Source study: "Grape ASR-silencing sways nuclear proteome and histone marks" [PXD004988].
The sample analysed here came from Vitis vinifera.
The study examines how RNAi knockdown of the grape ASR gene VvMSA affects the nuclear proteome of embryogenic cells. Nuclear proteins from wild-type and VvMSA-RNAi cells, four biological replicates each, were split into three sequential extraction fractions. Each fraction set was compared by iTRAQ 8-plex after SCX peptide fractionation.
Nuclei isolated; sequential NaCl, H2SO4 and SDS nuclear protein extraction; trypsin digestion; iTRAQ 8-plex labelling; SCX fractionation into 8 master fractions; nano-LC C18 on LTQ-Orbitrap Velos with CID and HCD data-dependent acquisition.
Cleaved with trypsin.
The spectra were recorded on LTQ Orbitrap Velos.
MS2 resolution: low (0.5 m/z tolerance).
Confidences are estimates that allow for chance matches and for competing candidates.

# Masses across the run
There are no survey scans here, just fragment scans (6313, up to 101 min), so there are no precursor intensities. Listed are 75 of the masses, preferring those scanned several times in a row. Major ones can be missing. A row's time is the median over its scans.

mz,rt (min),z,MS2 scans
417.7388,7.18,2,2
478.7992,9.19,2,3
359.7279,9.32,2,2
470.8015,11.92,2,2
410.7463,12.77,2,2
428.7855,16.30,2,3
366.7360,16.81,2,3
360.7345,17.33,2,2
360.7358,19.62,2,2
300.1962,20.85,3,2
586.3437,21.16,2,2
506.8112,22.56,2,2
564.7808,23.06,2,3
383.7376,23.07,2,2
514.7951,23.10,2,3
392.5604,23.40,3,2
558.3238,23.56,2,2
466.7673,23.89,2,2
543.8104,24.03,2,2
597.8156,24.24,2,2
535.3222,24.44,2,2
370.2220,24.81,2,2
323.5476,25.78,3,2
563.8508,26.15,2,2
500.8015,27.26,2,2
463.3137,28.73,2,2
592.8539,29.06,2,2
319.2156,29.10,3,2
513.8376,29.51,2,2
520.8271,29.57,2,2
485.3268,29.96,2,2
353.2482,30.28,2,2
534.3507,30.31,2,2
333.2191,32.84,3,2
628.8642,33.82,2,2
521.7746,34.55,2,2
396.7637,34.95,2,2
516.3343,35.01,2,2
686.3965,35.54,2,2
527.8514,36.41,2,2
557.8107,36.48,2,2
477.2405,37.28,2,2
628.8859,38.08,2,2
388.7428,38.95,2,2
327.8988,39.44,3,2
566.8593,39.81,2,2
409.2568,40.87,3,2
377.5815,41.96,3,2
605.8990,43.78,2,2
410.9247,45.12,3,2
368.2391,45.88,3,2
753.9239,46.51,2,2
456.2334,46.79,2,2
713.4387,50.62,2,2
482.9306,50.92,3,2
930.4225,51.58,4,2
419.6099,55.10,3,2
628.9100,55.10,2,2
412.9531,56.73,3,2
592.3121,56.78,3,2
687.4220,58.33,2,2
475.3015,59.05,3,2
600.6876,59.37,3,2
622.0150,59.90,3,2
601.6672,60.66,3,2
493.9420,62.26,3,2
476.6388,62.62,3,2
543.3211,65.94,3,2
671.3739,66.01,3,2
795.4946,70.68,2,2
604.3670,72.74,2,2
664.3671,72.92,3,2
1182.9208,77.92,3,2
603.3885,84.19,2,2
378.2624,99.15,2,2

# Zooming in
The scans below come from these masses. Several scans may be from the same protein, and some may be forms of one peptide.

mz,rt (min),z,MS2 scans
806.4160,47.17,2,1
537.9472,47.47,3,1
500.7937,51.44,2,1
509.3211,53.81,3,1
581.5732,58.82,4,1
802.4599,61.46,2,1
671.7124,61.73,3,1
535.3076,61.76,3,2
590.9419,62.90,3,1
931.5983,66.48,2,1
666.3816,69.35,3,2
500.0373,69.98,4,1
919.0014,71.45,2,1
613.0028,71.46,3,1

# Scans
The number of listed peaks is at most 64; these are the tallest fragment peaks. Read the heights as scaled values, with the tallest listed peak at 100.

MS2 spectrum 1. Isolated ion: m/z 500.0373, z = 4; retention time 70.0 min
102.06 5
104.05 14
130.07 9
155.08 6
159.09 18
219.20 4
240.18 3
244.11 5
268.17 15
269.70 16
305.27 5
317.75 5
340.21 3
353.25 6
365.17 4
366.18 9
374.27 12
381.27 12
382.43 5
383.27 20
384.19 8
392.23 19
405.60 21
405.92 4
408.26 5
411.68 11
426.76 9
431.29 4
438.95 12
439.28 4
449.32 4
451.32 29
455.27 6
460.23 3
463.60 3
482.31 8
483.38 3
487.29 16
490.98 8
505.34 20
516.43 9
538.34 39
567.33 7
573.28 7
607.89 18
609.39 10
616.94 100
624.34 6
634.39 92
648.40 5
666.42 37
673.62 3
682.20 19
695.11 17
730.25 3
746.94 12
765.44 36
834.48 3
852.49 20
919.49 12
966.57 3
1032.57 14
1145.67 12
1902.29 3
First choice: (itraq8)-SIEMPGLLWGASK(itraq8) (0.99)
From: Translation elongation factor EF1B beta/delta subunit guanine nucleotide exchange domain-containing protein (VitviT2T_008774, A0ABY9C2U5)
Fragment ions:
104.05 → immonium M
159.09 → immonium W
269.70 → y2^2
305.27 → y3^2
317.75 → b3^2
383.27 → b4^2
392.23 → b1
426.76 → y5^2
451.32 → y1
460.23 → b6^2
487.29 → b2-H2O
505.34 → b2
538.34 → y2
573.28 → b8^2
607.89 → y9-H2O^2
609.39 → y3
616.94 → y9^2
634.39 → b3
648.40 → y4-H2O
666.42 → y4
673.62 → y10-H2O^2
682.20 → y10^2
695.11 → b10^2
746.94 → y11^2
765.44 → b4
852.49 → y5
919.49 → b6
1032.57 → b7
1145.67 → b8

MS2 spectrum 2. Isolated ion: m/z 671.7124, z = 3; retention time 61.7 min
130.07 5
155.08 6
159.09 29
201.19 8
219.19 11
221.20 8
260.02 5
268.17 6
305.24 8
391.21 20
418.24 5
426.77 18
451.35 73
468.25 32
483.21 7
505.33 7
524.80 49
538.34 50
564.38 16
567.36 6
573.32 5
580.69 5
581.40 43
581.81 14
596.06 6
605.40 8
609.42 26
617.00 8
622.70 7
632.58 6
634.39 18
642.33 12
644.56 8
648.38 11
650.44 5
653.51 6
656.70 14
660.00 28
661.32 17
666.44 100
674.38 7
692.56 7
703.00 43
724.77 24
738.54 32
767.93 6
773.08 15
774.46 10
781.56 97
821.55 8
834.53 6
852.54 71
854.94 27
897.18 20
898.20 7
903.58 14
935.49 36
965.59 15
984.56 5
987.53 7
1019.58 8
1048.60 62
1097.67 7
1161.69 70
Against scan 1, the neutral mass is about 16.00 Da heavier. The peaks in common include that scan's y1, y2, y3, y3^2, y4, y5, y5^2 and y9^2. Shifted by that mass, divided by the ion's charge: that scan's b4 to 781.56, b4^2 to 391.21, b6 to 935.49, b6^2 to 468.25, b7 to 1048.60.
First choice: (itraq8)-SIEM(ox)PGLLWGASK(itraq8) (0.99)
From: Translation elongation factor EF1B beta/delta subunit guanine nucleotide exchange domain-containing protein (VitviT2T_008774, A0ABY9C2U5)
Fragment ions:
159.09 → immonium W
305.24 → y3^2
391.21 → b4^2
426.77 → y5^2
451.35 → y1
468.25 → b6^2
483.21 → y6^2
505.33 → b2
524.80 → b7^2
538.34 → y2
581.40 → b8^2
609.42 → y3
617.00 → y9^2
634.39 → b3
648.38 → y4-H2O
666.44 → y4
674.38 → b9^2
703.00 → b10^2
738.54 → b11^2
773.08 → b12-H2O^2
781.56 → b4
834.53 → y5-H2O
852.54 → y5
935.49 → b6
965.59 → y6
1048.60 → b7
1161.69 → b8

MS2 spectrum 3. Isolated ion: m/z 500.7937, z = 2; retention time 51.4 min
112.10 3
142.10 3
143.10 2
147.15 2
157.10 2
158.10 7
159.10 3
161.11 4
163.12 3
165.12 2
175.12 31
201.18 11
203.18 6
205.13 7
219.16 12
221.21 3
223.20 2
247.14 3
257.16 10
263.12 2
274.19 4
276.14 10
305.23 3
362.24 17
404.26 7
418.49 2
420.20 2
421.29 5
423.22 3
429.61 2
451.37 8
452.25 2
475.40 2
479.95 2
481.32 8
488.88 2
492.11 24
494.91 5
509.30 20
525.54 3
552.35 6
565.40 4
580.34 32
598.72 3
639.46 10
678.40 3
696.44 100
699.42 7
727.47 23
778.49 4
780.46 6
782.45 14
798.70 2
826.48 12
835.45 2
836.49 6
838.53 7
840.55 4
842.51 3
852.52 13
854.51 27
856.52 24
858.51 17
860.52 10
First choice: unknown

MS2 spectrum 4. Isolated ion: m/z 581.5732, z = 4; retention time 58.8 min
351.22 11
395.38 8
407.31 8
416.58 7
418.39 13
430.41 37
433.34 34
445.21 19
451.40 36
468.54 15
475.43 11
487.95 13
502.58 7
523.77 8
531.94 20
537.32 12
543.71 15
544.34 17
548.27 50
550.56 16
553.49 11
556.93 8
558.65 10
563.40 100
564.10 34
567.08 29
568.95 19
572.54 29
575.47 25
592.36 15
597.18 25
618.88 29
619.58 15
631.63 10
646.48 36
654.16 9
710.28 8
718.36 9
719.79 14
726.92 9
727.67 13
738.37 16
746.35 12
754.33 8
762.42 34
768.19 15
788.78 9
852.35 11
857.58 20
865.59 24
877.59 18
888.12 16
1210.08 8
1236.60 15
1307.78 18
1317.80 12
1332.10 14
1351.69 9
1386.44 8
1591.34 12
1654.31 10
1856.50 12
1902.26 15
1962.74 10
First choice: (itraq8)-AVGVSLGC(mmts)QAAPVEAAPK(itraq8) via the M+1 peak (0.99)
From: Translation elongation factor EF1B beta/delta subunit guanine nucleotide exchange domain-containing protein (VitviT2T_008774, A0ABY9C2U5)
Fragment ions:
416.58 → b6^2
433.34 → y1-H2O
451.40 → y1
475.43 → b2
548.27 → y2
618.88 → b10^2
619.58 → y3
631.63 → b4
654.16 → b11^2
718.36 → b5
746.35 → y12^2
852.35 → b15^2
888.12 → b16^2
1236.60 → b10
1307.78 → b11

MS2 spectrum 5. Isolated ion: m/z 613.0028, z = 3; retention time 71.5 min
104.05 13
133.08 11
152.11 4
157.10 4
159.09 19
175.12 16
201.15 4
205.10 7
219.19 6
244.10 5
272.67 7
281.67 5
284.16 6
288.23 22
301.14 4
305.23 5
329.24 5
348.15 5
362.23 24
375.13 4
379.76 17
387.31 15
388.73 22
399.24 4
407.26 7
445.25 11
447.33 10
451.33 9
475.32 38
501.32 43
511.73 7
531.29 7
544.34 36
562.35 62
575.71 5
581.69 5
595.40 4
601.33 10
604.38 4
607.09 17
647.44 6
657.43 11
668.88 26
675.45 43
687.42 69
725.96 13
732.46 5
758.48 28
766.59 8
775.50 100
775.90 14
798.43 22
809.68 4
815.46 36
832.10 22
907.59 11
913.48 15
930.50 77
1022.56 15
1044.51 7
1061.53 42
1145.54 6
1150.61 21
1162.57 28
First choice: (itraq8)-GISLTMDQWNVLR (0.99)
From: Transcriptional coactivator p15 (PC4) C-terminal domain-containing protein (VitviT2T_011202, A0ABY9CA30)
Fragment ions:
104.05 → immonium M
157.10 → y1-H2O
159.09 → immonium W
175.12 → y1
288.23 → y2
362.23 → b1
387.31 → y3
388.73 → b5^2
399.24 → y6-H2O^2
445.25 → b6-H2O^2
447.33 → a2
475.32 → b2
501.32 → y4
511.73 → b7^2
531.29 → y8^2
544.34 → b3-H2O
562.35 → b3
581.69 → y9^2
607.09 → parent-H2O^3
647.44 → a4
657.43 → b4-H2O
668.88 → b9^2
675.45 → b4
687.42 → y5
725.96 → b10^2
758.48 → b5-H2O
766.59 → b11-H2O^2
775.50 → b11^2
798.43 → y6-NH3
815.46 → y6
832.10 → b12^2
907.59 → b6
913.48 → y7-NH3
930.50 → y7
1022.56 → b7
1044.51 → y8-NH3
1061.53 → y8
1145.54 → y9-NH3
1150.61 → b8
1162.57 → y9

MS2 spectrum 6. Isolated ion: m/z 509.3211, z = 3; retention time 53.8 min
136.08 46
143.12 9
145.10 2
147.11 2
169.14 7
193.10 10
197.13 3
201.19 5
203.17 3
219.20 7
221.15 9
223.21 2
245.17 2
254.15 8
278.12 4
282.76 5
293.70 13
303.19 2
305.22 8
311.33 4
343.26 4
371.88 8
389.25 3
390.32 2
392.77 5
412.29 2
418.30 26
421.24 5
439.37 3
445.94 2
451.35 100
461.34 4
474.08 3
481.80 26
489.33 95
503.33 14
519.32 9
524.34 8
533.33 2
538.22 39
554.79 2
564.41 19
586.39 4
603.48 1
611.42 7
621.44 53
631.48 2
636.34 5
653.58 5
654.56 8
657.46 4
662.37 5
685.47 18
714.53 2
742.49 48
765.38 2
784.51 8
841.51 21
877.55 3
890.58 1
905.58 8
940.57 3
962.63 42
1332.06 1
First choice: (itraq8)-LAPVGYGIK(itraq8) (0.99)
From: Translation elongation factor EF1B beta/delta subunit guanine nucleotide exchange domain-containing protein (VitviT2T_008774, A0ABY9C2U5)
Fragment ions:
136.08 → immonium Y
282.76 → y2^2
293.70 → b3^2
311.33 → y3^2
343.26 → b4^2
371.88 → b5^2
392.77 → y4^2
418.30 → b1
421.24 → y5^2
451.35 → y1
461.34 → a2
481.80 → b7^2
489.33 → b2
503.33 → parent-H2O^3
519.32 → y7^2
538.22 → b8^2
554.79 → y8^2
564.41 → y2
586.39 → b3
621.44 → y3
685.47 → b4
742.49 → b5
784.51 → y4
841.51 → y5
905.58 → b6
940.57 → y6
962.63 → b7

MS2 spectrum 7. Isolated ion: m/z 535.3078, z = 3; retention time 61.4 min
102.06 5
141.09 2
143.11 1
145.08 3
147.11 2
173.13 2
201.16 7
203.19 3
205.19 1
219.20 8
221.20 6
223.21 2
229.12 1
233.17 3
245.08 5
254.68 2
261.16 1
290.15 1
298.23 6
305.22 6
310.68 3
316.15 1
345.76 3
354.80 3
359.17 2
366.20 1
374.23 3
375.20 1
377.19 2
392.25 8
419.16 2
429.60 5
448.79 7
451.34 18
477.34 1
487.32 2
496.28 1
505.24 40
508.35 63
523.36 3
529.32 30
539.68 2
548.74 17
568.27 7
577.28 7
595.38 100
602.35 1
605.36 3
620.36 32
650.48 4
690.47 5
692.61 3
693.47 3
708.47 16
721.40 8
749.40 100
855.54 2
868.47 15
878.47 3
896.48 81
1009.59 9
First choice: (itraq8)-SLDEFLSGK(itraq8) (0.99)
From: Translation elongation factor EF1B beta/delta subunit guanine nucleotide exchange domain-containing protein (VitviT2T_008774, A0ABY9C2U5)
Fragment ions:
254.68 → y2^2
298.23 → y3^2
345.76 → y4-H2O^2
354.80 → y4^2
392.25 → b1
448.79 → b5^2
451.34 → y1
505.24 → b6^2 or b2
508.35 → y2
529.32 → parent-H2O^3
548.74 → b7^2
568.27 → b8-H2O^2
595.38 → y3
620.36 → b3
690.47 → y4-H2O
708.47 → y4
721.40 → a4
749.40 → b4
855.54 → y5
868.47 → a5
878.47 → b5-H2O
896.48 → b5
1009.59 → b6

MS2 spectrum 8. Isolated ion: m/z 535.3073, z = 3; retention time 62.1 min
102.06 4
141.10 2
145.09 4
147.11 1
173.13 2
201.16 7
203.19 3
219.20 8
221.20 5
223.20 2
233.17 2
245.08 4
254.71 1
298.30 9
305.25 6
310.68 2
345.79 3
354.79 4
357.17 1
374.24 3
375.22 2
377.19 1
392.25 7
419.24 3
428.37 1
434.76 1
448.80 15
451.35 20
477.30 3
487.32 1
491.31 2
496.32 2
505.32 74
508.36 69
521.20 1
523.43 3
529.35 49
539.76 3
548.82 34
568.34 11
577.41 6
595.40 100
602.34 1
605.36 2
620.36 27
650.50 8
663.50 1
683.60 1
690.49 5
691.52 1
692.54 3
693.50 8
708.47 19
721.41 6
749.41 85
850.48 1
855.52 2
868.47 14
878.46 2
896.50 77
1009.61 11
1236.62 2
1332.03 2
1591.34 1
The same precursor as scan 7. Recurring here: that scan's b7^2, y1, y2, y3, y3^2, y4, y4^2 and y5.
First choice: (itraq8)-SLDEFLSGK(itraq8) (0.99)
From: Translation elongation factor EF1B beta/delta subunit guanine nucleotide exchange domain-containing protein (VitviT2T_008774, A0ABY9C2U5)
Fragment ions:
298.30 → y3^2
345.79 → y4-H2O^2
354.79 → y4^2
392.25 → b1
419.24 → y5-H2O^2
448.80 → b5^2
451.35 → y1
477.30 → a2
496.32 → b6-H2O^2
505.32 → b2 or b6^2
508.36 → y2
529.35 → parent-H2O^3
539.76 → b7-H2O^2
548.82 → b7^2
568.34 → b8-H2O^2
595.40 → y3
620.36 → b3
690.49 → y4-H2O
691.52 → y4-H2O isotope
708.47 → y4
749.41 → b4
855.52 → y5
868.47 → a5
878.46 → b5-H2O
896.50 → b5
1009.61 → b6

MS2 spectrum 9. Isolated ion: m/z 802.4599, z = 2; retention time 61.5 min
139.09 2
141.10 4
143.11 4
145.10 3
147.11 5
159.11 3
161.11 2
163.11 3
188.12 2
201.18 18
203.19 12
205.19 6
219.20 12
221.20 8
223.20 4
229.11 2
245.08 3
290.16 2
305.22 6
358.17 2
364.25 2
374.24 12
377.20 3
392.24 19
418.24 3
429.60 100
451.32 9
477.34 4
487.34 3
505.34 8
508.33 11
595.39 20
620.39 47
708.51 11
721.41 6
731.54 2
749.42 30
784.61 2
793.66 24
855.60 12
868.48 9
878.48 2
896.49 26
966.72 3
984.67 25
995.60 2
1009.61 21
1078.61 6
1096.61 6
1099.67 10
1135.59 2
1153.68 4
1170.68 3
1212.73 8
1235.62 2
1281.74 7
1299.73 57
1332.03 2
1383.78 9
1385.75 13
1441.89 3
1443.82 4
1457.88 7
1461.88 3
The same neutral mass as scan 7, in a different charge state and at about the same time. Recurring here: that scan's b4, b5, b6, y1, y2, y3, y4 and y5.
First choice: (itraq8)-SLDEFLSGK(itraq8) (0.99)
From: Translation elongation factor EF1B beta/delta subunit guanine nucleotide exchange domain-containing protein (VitviT2T_008774, A0ABY9C2U5)
Fragment ions:
364.25 → a1
392.24 → b1
451.32 → y1
477.34 → a2
487.34 → b2-H2O
505.34 → b2
508.33 → y2
595.39 → y3
620.39 → b3
708.51 → y4
721.41 → a4
749.42 → b4
793.66 → parent-H2O^2
855.60 → y5
868.48 → a5
878.48 → b5-H2O
896.49 → b5
966.72 → y6-H2O
984.67 → y6
1009.61 → b6
1078.61 → b7-H2O
1096.61 → b7
1099.67 → y7
1135.59 → b8-H2O
1153.68 → b8
1212.73 → y8

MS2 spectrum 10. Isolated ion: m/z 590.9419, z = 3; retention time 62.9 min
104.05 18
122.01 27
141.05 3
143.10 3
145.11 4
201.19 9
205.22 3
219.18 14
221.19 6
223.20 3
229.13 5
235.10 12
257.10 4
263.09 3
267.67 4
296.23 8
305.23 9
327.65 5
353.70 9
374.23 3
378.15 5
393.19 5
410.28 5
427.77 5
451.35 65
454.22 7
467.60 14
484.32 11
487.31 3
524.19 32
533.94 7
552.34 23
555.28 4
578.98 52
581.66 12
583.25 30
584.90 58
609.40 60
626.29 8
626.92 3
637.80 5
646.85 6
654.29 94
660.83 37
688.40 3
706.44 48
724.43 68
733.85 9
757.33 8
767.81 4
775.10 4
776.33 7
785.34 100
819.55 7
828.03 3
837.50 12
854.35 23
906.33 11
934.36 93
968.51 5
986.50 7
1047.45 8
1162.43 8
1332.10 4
First choice: (itraq8)-C(mmts)EAMC(mmts)IDGTK(itraq8) (0.99)
From: Eukaryotic translation initiation factor 4C (IF1A_1, A0A438GDB6)
Fragment ions:
104.05 → immonium M
305.23 → y3^2
410.28 → y5-H2O^2
451.35 → y1
454.22 → b1
467.60 → b5^2
524.19 → b6^2
552.34 → y2
555.28 → a2
581.66 → b7^2
583.25 → b2
584.90 → parent-H2O^3
609.40 → y3
626.29 → a3
654.29 → b3
660.83 → b9^2
706.44 → y4-H2O
724.43 → y4
757.33 → a4
785.34 → b4
819.55 → y5-H2O
837.50 → y5
906.33 → a5
934.36 → b5
968.51 → y6-H2O
986.50 → y6
1047.45 → b6
1162.43 → b7

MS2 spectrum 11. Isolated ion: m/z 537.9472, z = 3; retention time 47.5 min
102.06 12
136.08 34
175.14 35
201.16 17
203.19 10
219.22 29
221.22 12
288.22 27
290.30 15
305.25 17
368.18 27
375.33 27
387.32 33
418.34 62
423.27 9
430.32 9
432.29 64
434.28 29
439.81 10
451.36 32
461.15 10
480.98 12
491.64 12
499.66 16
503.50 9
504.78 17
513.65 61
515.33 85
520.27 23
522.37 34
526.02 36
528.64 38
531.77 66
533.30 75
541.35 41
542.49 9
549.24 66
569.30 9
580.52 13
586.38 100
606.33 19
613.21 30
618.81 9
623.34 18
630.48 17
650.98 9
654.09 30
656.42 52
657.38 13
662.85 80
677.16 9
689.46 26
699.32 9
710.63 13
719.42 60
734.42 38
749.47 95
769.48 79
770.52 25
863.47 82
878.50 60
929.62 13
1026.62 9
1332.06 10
First choice: (itraq8)-EDGQEYAQVLR (0.99)
From: Eukaryotic translation initiation factor 4C (IF1A_1, A0A438GDB6)
Fragment ions:
136.08 → immonium Y
175.14 → y1
288.22 → y2
375.33 → y6^2
387.32 → y3
423.27 → b5-H2O^2
432.29 → b5^2
434.28 → b1
439.81 → y7^2
504.78 → b6-H2O^2
513.65 → b6^2
515.33 → y4
549.24 → b7^2 or b2
586.38 → y5
606.33 → b3
613.21 → b8^2
654.09 → b9-H2O^2
662.85 → b9^2
710.63 → b10-H2O^2
719.42 → b10^2
734.42 → b4
749.47 → y6
863.47 → b5
878.50 → y7
1026.62 → b6

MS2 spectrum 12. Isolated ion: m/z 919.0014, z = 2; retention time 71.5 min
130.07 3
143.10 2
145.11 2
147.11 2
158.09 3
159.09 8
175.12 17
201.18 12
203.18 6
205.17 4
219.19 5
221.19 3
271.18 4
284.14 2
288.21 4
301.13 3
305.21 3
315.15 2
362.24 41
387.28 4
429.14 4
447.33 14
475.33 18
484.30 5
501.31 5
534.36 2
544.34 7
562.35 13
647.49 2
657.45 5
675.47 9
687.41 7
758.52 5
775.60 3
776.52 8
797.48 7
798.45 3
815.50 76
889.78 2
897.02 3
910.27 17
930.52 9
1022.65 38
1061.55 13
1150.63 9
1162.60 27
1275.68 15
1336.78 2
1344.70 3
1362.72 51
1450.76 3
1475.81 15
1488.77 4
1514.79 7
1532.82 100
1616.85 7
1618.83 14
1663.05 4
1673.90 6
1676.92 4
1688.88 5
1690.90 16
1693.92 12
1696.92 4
Same neutral mass as scan 5, in a different charge state and at about the same time. The peaks in common include scan 5's y2, y3, y4, y5, y6, y7, y8 and y9.
First choice: (itraq8)-GISLTMDQWNVLR (0.99)
From: Transcriptional coactivator p15 (PC4) C-terminal domain-containing protein (VitviT2T_011202, A0ABY9CA30)
Fragment ions:
158.09 → y1-NH3
159.09 → immonium W
175.12 → y1
271.18 → y2-NH3
288.21 → y2
362.24 → b1
387.28 → y3
447.33 → a2
475.33 → b2
484.30 → y4-NH3
501.31 → y4
534.36 → a3
544.34 → b3-H2O
562.35 → b3
647.49 → a4
657.45 → b4-H2O
675.47 → b4
687.41 → y5
758.52 → b5-H2O
776.52 → b5
797.48 → y6-H2O
815.50 → y6
910.27 → parent-H2O^2
930.52 → y7
1022.65 → b7
1061.55 → y8
1150.63 → b8
1162.60 → y9
1275.68 → y10
1336.78 → b9
1344.70 → y11-H2O
1362.72 → y11
1450.76 → b10
1475.81 → y12
1532.82 → b11-NH3
1663.05 → b12

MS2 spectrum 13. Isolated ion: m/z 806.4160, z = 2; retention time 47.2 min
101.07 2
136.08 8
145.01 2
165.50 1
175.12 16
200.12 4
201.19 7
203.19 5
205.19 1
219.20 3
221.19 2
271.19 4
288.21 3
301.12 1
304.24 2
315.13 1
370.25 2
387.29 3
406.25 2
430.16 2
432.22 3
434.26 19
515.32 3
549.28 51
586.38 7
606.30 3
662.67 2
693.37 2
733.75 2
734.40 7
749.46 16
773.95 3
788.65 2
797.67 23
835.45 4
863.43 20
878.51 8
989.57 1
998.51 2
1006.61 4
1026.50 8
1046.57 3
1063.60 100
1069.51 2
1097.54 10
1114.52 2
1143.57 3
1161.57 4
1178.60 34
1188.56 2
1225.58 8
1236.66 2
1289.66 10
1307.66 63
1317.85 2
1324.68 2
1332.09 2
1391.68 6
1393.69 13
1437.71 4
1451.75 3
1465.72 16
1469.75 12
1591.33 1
Same neutral mass as scan 11, at another charge and at about the same time. Shared peaks include that scan's b6, y1, y2, y3, y4, y5, y6 and y7.
First choice: (itraq8)-EDGQEYAQVLR (0.99)
From: Eukaryotic translation initiation factor 4C (IF1A_1, A0A438GDB6)
Fragment ions:
136.08 → immonium Y
175.12 → y1
271.19 → y2-NH3
288.21 → y2
370.25 → y3-NH3
387.29 → y3
406.25 → a1
434.26 → b1
515.32 → y4
549.28 → b2
586.38 → y5
606.30 → b3
734.40 → b4
749.46 → y6
797.67 → parent-H2O^2
835.45 → a5
863.43 → b5
878.51 → y7
989.57 → y8-NH3
998.51 → a6
1006.61 → y8
1026.50 → b6
1046.57 → y9-NH3
1063.60 → y9
1097.54 → b7
1161.57 → y10-NH3
1178.60 → y10
1225.58 → b8
1307.66 → b9-NH3
1324.68 → b9
1437.71 → b10

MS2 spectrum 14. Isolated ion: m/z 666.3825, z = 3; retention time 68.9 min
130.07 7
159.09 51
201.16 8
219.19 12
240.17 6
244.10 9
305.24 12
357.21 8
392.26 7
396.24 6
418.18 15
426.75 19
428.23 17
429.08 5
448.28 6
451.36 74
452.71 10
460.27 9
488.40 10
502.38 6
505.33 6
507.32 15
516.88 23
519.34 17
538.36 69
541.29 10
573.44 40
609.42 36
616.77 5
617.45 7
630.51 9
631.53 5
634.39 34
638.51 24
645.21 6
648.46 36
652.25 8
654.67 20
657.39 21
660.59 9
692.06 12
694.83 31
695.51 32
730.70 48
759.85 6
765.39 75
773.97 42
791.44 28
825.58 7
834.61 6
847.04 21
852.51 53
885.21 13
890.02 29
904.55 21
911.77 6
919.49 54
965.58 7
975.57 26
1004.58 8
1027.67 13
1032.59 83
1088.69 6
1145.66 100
The same neutral mass as scan 1, at another charge. Recurring here: scan 1's b10^2, y1, y2, y3, y3^2, y5, y5^2 and y9^2.
First choice: (itraq8)-SIEMPGLLWGASK(itraq8) (0.99)
From: Translation elongation factor EF1B beta/delta subunit guanine nucleotide exchange domain-containing protein (VitviT2T_008774, A0ABY9C2U5)
Fragment ions:
159.09 → immonium W
305.24 → y3^2
392.26 → b1
426.75 → y5^2
451.36 → y1
460.27 → b6^2
505.33 → b2
516.88 → b7^2
538.36 → y2
573.44 → b8^2
609.42 → y3
616.77 → y9^2
634.39 → b3
648.46 → y4-H2O
657.39 → b9-H2O^2
660.59 → parent-H2O^3
694.83 → b10^2
730.70 → b11^2
765.39 → b4
773.97 → b12^2
852.51 → y5
919.49 → b6
965.58 → y6
1032.59 → b7
1145.66 → b8

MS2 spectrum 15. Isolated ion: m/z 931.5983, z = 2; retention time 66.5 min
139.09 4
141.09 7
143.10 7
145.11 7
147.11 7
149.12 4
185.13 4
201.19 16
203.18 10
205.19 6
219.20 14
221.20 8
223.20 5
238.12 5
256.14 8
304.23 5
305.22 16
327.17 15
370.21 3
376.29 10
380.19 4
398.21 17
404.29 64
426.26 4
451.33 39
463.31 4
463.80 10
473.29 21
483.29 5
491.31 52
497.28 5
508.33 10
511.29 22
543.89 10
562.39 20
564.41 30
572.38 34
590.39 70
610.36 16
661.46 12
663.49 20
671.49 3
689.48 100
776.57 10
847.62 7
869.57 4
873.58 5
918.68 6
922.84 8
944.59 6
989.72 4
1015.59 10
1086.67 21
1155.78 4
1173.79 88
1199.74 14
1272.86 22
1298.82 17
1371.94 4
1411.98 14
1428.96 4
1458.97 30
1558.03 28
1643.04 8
First choice: (itraq8)-VSVVPSAAALVIK(itraq8) (0.99)
From: 60S ribosomal protein L12 (RPL12_1, A0A438DTD6)
Fragment ions:
376.29 → a1
404.29 → b1
451.33 → y1
463.31 → a2
473.29 → b2-H2O
491.31 → b2
562.39 → a3
564.41 → y2
572.38 → b3-H2O
590.39 → b3
661.46 → a4
663.49 → y3
671.49 → b4-H2O
689.48 → b4
776.57 → y4
847.62 → y5
873.58 → b6
918.68 → y6
922.84 → parent-H2O^2
944.59 → b7
989.72 → y7
1015.59 → b8
1086.67 → b9
1155.78 → y9-H2O
1173.79 → y9
1199.74 → b10
1272.86 → y10
1298.82 → b11
1371.94 → y11
1411.98 → b12
1458.97 → y12

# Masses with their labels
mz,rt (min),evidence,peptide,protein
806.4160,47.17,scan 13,(itraq8)-EDGQEYAQVLR,Eukaryotic translation initiation factor 4C (A0A438GDB6)
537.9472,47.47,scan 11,(itraq8)-EDGQEYAQVLR,Eukaryotic translation initiation factor 4C (A0A438GDB6)
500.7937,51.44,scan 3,not assigned,-
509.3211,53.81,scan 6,(itraq8)-LAPVGYGIK(itraq8),Translation elongation factor EF1B beta/delta subunit guanine nucleotide exchange domain-containing protein (A0ABY9C2U5)
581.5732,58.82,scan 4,(itraq8)-AVGVSLGC(mmts)QAAPVEAAPK(itraq8) via the M+1 peak,Translation elongation factor EF1B beta/delta subunit guanine nucleotide exchange domain-containing protein (A0ABY9C2U5)
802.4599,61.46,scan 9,(itraq8)-SLDEFLSGK(itraq8),Translation elongation factor EF1B beta/delta subunit guanine nucleotide exchange domain-containing protein (A0ABY9C2U5)
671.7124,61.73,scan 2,(itraq8)-SIEM(ox)PGLLWGASK(itraq8),Translation elongation factor EF1B beta/delta subunit guanine nucleotide exchange domain-containing protein (A0ABY9C2U5)
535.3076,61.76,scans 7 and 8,(itraq8)-SLDEFLSGK(itraq8),Translation elongation factor EF1B beta/delta subunit guanine nucleotide exchange domain-containing protein (A0ABY9C2U5)
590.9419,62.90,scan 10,(itraq8)-C(mmts)EAMC(mmts)IDGTK(itraq8),Eukaryotic translation initiation factor 4C (A0A438GDB6)
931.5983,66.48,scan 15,(itraq8)-VSVVPSAAALVIK(itraq8),60S ribosomal protein L12 (A0A438DTD6)
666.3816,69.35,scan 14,(itraq8)-SIEMPGLLWGASK(itraq8),Translation elongation factor EF1B beta/delta subunit guanine nucleotide exchange domain-containing protein (A0ABY9C2U5)
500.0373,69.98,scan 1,(itraq8)-SIEMPGLLWGASK(itraq8),Translation elongation factor EF1B beta/delta subunit guanine nucleotide exchange domain-containing protein (A0ABY9C2U5)
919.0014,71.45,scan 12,(itraq8)-GISLTMDQWNVLR,Transcriptional coactivator p15 (PC4) C-terminal domain-containing protein (A0ABY9CA30)
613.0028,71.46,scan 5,(itraq8)-GISLTMDQWNVLR,Transcriptional coactivator p15 (PC4) C-terminal domain-containing protein (A0ABY9CA30)

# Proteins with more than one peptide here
- Scans 1, 2, 4, 6, 7, 8, 9 and 14: 4 peptides of Translation elongation factor EF1B beta/delta subunit guanine nucleotide exchange domain-containing protein (VitviT2T_008774, A0ABY9C2U5). These scans cover residues 16-24, 73-90 and 162-183 of its 226 residues.
- Scans 10, 11 and 13: 2 peptides of Eukaryotic translation initiation factor 4C (IF1A_1, A0A438GDB6). These scans cover residues 30-40 and 47-56 of its 166 residues.